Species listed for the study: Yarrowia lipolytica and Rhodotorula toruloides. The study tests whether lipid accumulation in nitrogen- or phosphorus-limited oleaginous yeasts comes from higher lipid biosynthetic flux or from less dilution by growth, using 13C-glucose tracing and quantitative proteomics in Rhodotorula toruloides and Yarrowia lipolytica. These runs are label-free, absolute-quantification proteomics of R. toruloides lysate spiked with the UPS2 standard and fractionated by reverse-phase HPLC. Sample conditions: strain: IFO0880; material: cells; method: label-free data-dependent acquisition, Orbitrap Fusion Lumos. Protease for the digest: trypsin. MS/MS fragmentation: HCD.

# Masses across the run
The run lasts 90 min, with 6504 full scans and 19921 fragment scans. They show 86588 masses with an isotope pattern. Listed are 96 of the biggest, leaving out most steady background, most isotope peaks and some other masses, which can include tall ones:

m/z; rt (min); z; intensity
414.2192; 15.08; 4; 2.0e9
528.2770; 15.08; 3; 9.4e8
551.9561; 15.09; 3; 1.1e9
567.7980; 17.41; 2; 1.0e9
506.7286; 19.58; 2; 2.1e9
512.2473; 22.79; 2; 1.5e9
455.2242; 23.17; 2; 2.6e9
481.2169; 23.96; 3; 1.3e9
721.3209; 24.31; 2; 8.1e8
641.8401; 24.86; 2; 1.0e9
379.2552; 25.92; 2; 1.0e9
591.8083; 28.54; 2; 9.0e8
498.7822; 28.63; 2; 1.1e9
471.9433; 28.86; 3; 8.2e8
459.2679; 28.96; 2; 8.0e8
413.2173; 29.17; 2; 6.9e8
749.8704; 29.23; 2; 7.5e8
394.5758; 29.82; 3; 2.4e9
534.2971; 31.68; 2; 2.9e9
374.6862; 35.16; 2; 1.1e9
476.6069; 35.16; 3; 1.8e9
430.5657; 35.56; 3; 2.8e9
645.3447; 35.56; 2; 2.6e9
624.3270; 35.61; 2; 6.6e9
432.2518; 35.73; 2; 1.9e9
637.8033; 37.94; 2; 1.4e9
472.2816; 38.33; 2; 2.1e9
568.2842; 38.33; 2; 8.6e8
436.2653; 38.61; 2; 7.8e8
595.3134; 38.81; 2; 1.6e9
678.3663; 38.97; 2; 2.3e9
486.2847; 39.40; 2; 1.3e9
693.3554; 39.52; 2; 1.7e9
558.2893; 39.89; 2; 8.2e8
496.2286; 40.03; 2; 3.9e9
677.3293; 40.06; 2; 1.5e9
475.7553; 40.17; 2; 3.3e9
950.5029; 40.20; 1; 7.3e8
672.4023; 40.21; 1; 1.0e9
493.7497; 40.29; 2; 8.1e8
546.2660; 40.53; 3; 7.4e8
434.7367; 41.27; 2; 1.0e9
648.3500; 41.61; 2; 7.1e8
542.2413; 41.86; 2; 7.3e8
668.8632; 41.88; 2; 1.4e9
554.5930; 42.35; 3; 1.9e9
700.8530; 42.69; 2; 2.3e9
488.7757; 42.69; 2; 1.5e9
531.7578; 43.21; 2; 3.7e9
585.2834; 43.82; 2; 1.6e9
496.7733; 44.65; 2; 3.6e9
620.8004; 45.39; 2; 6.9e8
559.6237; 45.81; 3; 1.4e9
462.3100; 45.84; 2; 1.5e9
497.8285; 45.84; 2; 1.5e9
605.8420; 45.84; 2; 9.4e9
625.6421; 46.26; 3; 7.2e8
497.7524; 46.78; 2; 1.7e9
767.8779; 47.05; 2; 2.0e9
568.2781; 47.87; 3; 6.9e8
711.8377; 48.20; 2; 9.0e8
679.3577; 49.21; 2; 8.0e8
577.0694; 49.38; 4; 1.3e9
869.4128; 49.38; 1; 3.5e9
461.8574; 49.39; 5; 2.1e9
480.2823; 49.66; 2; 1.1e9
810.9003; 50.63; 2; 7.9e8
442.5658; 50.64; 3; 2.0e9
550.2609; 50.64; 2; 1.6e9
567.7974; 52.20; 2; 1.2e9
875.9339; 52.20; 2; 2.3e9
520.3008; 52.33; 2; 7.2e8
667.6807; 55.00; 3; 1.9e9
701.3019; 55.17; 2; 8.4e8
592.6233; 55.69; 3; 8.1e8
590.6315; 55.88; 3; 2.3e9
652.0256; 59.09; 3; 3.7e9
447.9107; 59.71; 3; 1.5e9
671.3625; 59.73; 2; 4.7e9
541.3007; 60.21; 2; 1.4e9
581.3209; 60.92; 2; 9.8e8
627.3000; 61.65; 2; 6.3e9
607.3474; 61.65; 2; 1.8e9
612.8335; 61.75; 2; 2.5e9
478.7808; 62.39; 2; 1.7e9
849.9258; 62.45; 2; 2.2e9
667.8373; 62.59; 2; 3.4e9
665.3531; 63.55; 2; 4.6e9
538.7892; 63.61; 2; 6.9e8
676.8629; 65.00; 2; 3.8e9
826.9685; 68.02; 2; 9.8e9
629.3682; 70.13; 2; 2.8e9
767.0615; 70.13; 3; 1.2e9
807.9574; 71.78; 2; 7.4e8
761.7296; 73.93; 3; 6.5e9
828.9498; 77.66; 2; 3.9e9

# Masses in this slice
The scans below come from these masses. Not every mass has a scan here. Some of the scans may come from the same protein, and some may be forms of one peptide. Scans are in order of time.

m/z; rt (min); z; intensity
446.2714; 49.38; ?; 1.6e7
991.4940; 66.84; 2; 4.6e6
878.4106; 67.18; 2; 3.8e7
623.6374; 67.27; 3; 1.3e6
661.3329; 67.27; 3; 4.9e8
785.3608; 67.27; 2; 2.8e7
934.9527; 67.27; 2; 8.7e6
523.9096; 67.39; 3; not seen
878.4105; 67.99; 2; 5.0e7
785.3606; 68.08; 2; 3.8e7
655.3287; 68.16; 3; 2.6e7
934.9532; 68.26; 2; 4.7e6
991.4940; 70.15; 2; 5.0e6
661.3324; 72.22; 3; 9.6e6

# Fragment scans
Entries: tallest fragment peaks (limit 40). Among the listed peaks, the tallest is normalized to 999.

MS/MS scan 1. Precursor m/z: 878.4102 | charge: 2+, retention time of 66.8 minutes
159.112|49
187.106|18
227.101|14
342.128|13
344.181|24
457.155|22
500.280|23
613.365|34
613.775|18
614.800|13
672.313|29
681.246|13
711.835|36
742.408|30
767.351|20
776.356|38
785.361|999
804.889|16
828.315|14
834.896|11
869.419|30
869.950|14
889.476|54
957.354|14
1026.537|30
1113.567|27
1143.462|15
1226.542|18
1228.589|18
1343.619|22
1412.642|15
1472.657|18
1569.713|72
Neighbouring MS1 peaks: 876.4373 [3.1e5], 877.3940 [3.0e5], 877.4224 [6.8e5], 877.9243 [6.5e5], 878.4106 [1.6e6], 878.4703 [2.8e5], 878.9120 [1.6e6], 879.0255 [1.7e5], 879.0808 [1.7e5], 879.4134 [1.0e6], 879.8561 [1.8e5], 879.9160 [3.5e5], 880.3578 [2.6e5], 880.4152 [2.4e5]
Peptide: SVPEDDSHFELRPVE - confident, 99%
Source protein: Pyruvate kinase (FGENESH: predicted gene_3.225, A0A0K3CAL1)
Fragment ions:
344.18,y3
500.28,y4
613.37,y5
742.41,y6
889.48,y7
1026.54,y8
1113.57,y9
1228.59,y10
614.80,y10++
1343.62,y11
672.31,y11++
1472.66,y12
1569.71,y13
785.36,y13++
834.90,y14++
187.11,b2
1143.46,b10
1412.64,b12
804.89,b14++
776.36,y13-H2O++
159.11,a2
227.10,PE internal
342.13,PED internal
457.16,PEDD internal
681.25,PEDDSH internal

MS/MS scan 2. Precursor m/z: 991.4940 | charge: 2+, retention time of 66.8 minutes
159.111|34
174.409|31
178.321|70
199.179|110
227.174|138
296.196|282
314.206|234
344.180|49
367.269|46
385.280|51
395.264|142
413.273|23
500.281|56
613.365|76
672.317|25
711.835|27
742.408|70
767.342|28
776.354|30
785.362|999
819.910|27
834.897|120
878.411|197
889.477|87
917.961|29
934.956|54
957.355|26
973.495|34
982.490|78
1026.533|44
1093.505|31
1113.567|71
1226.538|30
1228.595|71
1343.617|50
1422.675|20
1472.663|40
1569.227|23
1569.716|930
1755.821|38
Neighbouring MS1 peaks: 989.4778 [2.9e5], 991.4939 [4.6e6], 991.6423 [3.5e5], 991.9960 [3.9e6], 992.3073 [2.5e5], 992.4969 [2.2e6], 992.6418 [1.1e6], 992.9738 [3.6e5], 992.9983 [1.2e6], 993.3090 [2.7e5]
Against scan 1, the neutral mass is about 226.17 Da heavier. Shared peaks include scan 1's y9, y10, y11, y11++, y12, y13, y13++ and y14++. Moved by the same mass, divided by the ion's charge: that scan's b2 to 413.27 (b4 here), b14++ to 917.96 (b16++ here).
Peptide: ILSVPEDDSHFELRPVE - confident, 99%
Source protein: Pyruvate kinase (FGENESH: predicted gene_3.225, A0A0K3CAL1)
Fragment ions:
344.18,y3
500.28,y4
613.37,y5
742.41,y6
889.48,y7
1026.53,y8
1113.57,y9
1228.60,y10
1343.62,y11
672.32,y11++
1472.66,y12
1569.72,y13
785.36,y13++
834.90,y14++
1755.82,y15
878.41,y15++
934.96,y16++
227.17,b2
314.21,b3
413.27,b4
1093.51,b10
819.91,b14++
917.96,b16++
776.35,y13-H2O++
296.20,b3-H2O
395.26,b4-H2O
199.18,a2
385.28,a4
982.49,p-H2O++

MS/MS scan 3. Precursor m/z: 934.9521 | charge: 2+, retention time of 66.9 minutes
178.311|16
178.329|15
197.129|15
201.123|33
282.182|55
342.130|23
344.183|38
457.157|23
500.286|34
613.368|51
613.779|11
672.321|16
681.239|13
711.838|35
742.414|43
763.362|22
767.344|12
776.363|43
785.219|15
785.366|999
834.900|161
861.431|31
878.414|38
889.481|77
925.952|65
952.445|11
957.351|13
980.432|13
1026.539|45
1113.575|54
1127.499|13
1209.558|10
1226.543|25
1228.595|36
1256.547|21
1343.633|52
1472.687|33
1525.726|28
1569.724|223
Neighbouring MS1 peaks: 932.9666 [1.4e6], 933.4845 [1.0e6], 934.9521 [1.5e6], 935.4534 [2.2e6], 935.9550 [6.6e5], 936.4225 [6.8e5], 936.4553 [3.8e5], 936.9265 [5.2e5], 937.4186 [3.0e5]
Compared with scan 1, this peptide measures about 113.08 Da heavier. Recurring here: that scan's y9, y10, y11, y11++, y12, y13, y13++ and y14++. Moved by the same mass, divided by the ion's charge: that scan's b10 to 1256.55 (b11 here), b12 to 1525.73 (b13 here), b14++ to 861.43 (b15++ here).
Peptide: LSVPEDDSHFELRPVE - confident, 99%
Source protein: Pyruvate kinase (FGENESH: predicted gene_3.225, A0A0K3CAL1)
Fragment ions:
344.18,y3
500.29,y4
613.37,y5
742.41,y6
889.48,y7
1026.54,y8
1113.58,y9
1228.60,y10
1343.63,y11
672.32,y11++
1472.69,y12
1569.72,y13
785.37,y13++
834.90,y14++
878.41,y15++
201.12,b2
980.43,b9
1127.50,b10
1256.55,b11
1525.73,b13
763.36,b13++
861.43,b15++
776.36,y13-H2O++
282.18,b3-H2O
952.45,a9
925.95,p-H2O++
197.13,VP internal
342.13,PED internal
457.16,PEDD internal

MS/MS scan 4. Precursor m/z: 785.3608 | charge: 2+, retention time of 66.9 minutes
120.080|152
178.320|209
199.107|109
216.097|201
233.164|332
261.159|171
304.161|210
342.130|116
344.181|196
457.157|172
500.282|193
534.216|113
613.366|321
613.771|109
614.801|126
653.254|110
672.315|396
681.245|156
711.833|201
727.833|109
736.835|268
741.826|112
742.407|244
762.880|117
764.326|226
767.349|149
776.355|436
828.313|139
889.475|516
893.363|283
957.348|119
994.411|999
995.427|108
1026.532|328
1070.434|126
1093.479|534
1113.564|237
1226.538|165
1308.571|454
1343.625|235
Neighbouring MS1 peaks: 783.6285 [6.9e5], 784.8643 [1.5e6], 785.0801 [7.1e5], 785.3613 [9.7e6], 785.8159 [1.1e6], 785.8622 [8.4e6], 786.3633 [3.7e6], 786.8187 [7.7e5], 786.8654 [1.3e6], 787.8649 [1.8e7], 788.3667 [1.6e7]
Against scan 1, this peptide measures about 186.10 Da lighter. Shared peaks include scan 1's y5, y6, y7, y8, y9, y10++, y11 and y11++. Moved by the same mass, divided by the ion's charge: scan 1's b10 to 957.35 (b8 here), b12 to 1226.54 (b10 here), b14++ to 711.83 (b12++ here).
Peptide: PEDDSHFELRPVE - confident, 99%
Source protein: Pyruvate kinase (FGENESH: predicted gene_3.225, A0A0K3CAL1)
Fragment ions:
344.18,y3
500.28,y4
613.37,y5
742.41,y6
889.48,y7
1026.53,y8
1113.56,y9
614.80,y10++
1343.63,y11
672.32,y11++
736.84,y12++
342.13,b3
457.16,b4
681.25,b6
828.31,b7
957.35,b8
1070.43,b9
1226.54,b10
613.77,b10++
711.83,b12++
727.83,y12-H2O++
199.11,a2
653.25,a6
776.36,p-H2O++
120.08,F immonium

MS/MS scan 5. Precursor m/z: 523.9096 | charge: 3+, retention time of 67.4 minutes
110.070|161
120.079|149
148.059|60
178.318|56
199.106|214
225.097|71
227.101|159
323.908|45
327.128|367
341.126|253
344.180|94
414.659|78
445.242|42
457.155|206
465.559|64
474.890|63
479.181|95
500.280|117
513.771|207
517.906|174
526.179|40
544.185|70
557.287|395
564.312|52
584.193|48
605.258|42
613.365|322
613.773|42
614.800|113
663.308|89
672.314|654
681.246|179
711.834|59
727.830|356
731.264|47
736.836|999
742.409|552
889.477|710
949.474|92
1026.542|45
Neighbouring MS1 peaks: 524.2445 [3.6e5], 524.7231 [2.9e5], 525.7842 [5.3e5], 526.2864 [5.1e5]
The same neutral mass as scan 4, at another charge and at about the same time. Shared peaks include scan 4's y4, y5, y6, y7, y8, y10++, y11++ and y12++.
Peptide: PEDDSHFELRPVE - confident, 99%
Source protein: Pyruvate kinase (FGENESH: predicted gene_3.225, A0A0K3CAL1)
Fragment ions:
148.06,y1
344.18,y3
500.28,y4
613.37,y5
742.41,y6
889.48,y7
445.24,y7++
1026.54,y8
513.77,y8++
557.29,y9++
614.80,y10++
672.31,y11++
736.84,y12++
227.10,b2
457.16,b4
544.19,b5
681.25,b6
341.13,b6++
414.66,b7++
479.18,b8++
613.77,b10++
711.83,b12++
663.31,y11-H2O++
727.83,y12-H2O++
526.18,b5-H2O
605.26,b10-NH3++
199.11,a2
517.91,p-H2O+++
225.10,SH internal
110.07,H immonium
120.08,F immonium

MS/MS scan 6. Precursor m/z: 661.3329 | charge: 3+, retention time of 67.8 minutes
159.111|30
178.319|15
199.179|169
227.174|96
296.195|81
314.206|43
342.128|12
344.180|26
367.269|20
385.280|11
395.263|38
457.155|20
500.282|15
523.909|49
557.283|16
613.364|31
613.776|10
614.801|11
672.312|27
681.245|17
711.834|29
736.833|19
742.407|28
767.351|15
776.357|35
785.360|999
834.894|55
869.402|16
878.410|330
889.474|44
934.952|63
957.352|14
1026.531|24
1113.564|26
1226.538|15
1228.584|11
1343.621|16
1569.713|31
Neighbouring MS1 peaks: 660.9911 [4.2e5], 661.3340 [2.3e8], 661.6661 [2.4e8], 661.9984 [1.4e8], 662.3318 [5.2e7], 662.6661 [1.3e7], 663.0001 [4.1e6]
Same neutral mass as scan 2, in a different charge state. Recurring here: that scan's y10, y11, y11++, y13, y13++, y14++, y15++ and y16++.
Peptide: ILSVPEDDSHFELRPVE - confident, 99%
Source protein: Pyruvate kinase (FGENESH: predicted gene_3.225, A0A0K3CAL1)
Fragment ions:
344.18,y3
500.28,y4
613.36,y5
742.41,y6
889.47,y7
1026.53,y8
1113.56,y9
557.28,y9++
1228.58,y10
614.80,y10++
1343.62,y11
672.31,y11++
736.83,y12++
1569.71,y13
785.36,y13++
834.89,y14++
878.41,y15++
934.95,y16++
227.17,b2
314.21,b3
776.36,y13-H2O++
869.40,y15-H2O++
296.20,b3-H2O
395.26,b4-H2O
199.18,a2
342.13,PED internal
457.16,PEDD internal
681.25,PEDDSH internal

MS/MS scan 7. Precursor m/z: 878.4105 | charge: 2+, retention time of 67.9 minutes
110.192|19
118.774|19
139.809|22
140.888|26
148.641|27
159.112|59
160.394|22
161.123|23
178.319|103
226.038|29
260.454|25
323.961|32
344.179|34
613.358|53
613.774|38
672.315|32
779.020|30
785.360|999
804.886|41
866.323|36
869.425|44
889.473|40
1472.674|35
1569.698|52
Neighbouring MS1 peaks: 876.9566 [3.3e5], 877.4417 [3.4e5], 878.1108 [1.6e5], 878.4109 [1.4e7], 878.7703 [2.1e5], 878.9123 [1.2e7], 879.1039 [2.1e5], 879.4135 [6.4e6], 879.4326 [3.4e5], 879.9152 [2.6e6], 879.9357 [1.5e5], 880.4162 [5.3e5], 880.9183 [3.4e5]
The same precursor as scan 1. Shared peaks include that scan's b14++, y3, y5, y7, y11++, y12, y13 and y13++.
Peptide: SVPEDDSHFELRPVE - confident, 99%
Source protein: Pyruvate kinase (FGENESH: predicted gene_3.225, A0A0K3CAL1)
Fragment ions:
344.18,y3
613.36,y5
889.47,y7
672.32,y11++
1472.67,y12
1569.70,y13
785.36,y13++
804.89,b14++
159.11,a2

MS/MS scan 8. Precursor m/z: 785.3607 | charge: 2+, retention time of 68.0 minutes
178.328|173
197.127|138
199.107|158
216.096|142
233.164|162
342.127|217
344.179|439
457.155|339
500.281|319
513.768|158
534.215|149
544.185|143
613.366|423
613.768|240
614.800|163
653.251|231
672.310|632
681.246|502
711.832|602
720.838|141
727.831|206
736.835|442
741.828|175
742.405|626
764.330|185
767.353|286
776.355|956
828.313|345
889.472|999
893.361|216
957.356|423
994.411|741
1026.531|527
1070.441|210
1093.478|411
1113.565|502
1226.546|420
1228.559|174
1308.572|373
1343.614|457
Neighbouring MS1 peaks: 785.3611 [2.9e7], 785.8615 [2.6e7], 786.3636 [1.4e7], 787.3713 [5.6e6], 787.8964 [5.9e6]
The same neutral mass as scan 5, at another charge. The peaks in common include that scan's y5, y6, y7, y8, y8++, y10++, y11++ and y12++.
Peptide: PEDDSHFELRPVE - confident, 99%
Source protein: Pyruvate kinase (FGENESH: predicted gene_3.225, A0A0K3CAL1)
Fragment ions:
344.18,y3
500.28,y4
613.37,y5
742.41,y6
889.47,y7
1026.53,y8
513.77,y8++
1113.57,y9
614.80,y10++
1343.61,y11
672.31,y11++
736.84,y12++
342.13,b3
457.16,b4
544.19,b5
681.25,b6
828.31,b7
957.36,b8
1070.44,b9
1226.55,b10
613.77,b10++
711.83,b12++
727.83,y12-H2O++
199.11,a2
653.25,a6
776.36,p-H2O++
197.13,PV internal

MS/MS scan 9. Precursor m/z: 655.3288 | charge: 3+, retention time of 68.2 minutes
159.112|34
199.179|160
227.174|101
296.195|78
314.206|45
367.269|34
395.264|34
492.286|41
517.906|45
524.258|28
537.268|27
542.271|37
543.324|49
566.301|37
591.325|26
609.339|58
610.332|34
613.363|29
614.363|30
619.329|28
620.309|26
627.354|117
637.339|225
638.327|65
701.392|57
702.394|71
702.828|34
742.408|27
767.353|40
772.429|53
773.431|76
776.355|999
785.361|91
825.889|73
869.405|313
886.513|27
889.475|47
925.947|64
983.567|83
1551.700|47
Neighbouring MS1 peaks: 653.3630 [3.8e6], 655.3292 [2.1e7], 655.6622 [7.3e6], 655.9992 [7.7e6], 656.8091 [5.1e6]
Peptide: ILSVPED[Dehydrated]DSHFELRPVE - unlikely, 10%; alternatively ILSVPEDD[Dehydrated]SHFELRPVE - unlikely, 10%; alternatively ILSVPE[Dehydrated]DDSHFELRPVE - unlikely, 10%; alternatively ILSVPEDDS[Dehydrated]HFELRPVE - unlikely, 10%
Source protein: Pyruvate kinase (FGENESH: predicted gene_3.225, A0A0K3CAL1), if the peptide is right
Fragment ions (first sequence):
613.36,y5
742.41,y6
889.48,y7
1551.70,y13
776.36,y13++
825.89,y14++
869.41,y15++
925.95,y16++
227.17,b2
314.21,b3
767.35,y13-H2O++
296.20,b3-H2O
395.26,b4-H2O
199.18,a2

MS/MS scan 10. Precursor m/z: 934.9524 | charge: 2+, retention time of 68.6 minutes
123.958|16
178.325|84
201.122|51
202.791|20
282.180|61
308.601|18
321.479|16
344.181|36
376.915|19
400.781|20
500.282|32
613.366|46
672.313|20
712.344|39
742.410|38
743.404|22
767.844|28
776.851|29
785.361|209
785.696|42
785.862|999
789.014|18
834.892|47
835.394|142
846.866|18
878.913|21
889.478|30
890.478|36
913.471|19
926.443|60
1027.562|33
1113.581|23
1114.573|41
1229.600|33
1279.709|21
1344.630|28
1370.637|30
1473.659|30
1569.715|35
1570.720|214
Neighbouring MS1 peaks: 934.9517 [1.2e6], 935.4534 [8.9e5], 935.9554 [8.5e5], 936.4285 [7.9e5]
The same precursor as scan 3, but 2 min later. Recurring here: scan 3's y4, y5, y6, y7, y11++, y13, y13++ and y14++.
Peptide: LSVPEDDSHFELRPVE - confident, 99%
Source protein: Pyruvate kinase (FGENESH: predicted gene_3.225, A0A0K3CAL1)
Fragment ions:
344.18,y3
500.28,y4
613.37,y5
742.41,y6
889.48,y7
672.31,y11++
1569.72,y13
785.36,y13++
834.89,y14++
201.12,b2
776.85,y13-NH3++
282.18,b3-H2O
926.44,p-NH3++

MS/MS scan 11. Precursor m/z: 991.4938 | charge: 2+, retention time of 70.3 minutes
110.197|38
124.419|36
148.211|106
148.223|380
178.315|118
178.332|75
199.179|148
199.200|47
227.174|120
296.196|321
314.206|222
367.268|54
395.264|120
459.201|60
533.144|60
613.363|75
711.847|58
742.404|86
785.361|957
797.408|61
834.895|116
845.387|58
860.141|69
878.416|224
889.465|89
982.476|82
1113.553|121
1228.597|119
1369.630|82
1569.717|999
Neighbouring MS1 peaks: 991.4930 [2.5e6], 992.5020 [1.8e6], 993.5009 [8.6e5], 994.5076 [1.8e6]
The same precursor as scan 2, but 3 min later. Shared peaks include that scan's y6, y7, y9, y10, y13, y13++, y14++ and y15++.
Peptide: ILSVPEDDSHFELRPVE - confident, 99%
Source protein: Pyruvate kinase (FGENESH: predicted gene_3.225, A0A0K3CAL1)
Fragment ions:
613.36,y5
742.40,y6
889.47,y7
1113.55,y9
1228.60,y10
1569.72,y13
785.36,y13++
834.90,y14++
878.42,y15++
227.17,b2
314.21,b3
1369.63,b12
296.20,b3-H2O
395.26,b4-H2O
199.18,a2
982.48,p-H2O++

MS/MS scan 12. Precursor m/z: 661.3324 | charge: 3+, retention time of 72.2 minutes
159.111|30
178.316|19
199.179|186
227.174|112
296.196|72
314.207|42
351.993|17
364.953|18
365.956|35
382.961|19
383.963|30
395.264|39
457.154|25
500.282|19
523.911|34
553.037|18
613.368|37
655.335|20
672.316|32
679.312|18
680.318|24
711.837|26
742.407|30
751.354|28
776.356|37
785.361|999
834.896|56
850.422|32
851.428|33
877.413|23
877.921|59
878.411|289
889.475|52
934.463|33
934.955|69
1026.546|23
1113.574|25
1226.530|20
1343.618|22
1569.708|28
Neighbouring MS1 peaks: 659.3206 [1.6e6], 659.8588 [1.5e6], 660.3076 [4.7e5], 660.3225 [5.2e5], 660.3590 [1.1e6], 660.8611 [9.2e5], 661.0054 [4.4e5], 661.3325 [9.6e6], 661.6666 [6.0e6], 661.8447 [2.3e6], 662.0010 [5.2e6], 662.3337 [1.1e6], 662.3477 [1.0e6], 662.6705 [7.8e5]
The same precursor as scan 6, but 4 min later. Shared peaks include scan 6's y9, y11, y11++, y13, y13++, y14++, y15++ and y16++.
Peptide: ILSVPEDDSHFELRPVE - confident, 99%
Source protein: Pyruvate kinase (FGENESH: predicted gene_3.225, A0A0K3CAL1)
Fragment ions:
500.28,y4
613.37,y5
742.41,y6
889.48,y7
1113.57,y9
1343.62,y11
672.32,y11++
1569.71,y13
785.36,y13++
834.90,y14++
878.41,y15++
934.96,y16++
227.17,b2
314.21,b3
776.36,y13-H2O++
296.20,b3-H2O
395.26,b4-H2O
199.18,a2
655.34,p-H2O+++
457.15,PEDD internal

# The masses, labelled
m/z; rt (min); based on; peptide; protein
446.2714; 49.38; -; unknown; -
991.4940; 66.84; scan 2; ILSVPEDDSHFELRPVE; Pyruvate kinase (A0A0K3CAL1)
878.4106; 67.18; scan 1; SVPEDDSHFELRPVE; Pyruvate kinase (A0A0K3CAL1)
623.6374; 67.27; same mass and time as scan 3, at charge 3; LSVPEDDSHFELRPVE; Pyruvate kinase (A0A0K3CAL1)
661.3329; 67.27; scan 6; ILSVPEDDSHFELRPVE; Pyruvate kinase (A0A0K3CAL1)
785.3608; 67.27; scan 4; PEDDSHFELRPVE; Pyruvate kinase (A0A0K3CAL1)
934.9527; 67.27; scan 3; LSVPEDDSHFELRPVE; Pyruvate kinase (A0A0K3CAL1)
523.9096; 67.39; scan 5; PEDDSHFELRPVE; Pyruvate kinase (A0A0K3CAL1)
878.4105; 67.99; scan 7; SVPEDDSHFELRPVE; Pyruvate kinase (A0A0K3CAL1)
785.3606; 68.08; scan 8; PEDDSHFELRPVE; Pyruvate kinase (A0A0K3CAL1)
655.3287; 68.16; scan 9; ILSVPED[Dehydrated]DSHFELRPVE (only a guess); Pyruvate kinase (A0A0K3CAL1), if the peptide is right
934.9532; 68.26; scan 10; LSVPEDDSHFELRPVE; Pyruvate kinase (A0A0K3CAL1)
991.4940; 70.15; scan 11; ILSVPEDDSHFELRPVE; Pyruvate kinase (A0A0K3CAL1)
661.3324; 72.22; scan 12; ILSVPEDDSHFELRPVE; Pyruvate kinase (A0A0K3CAL1)

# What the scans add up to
- Scans 1, 2, 3, 4, 5, 6, 7, 8, 10, 11 and 12: 4 peptides of Pyruvate kinase (FGENESH: predicted gene_3.225, A0A0K3CAL1). These scans cover residues 513-529 of its 529 residues. Scan 9 may belong here too.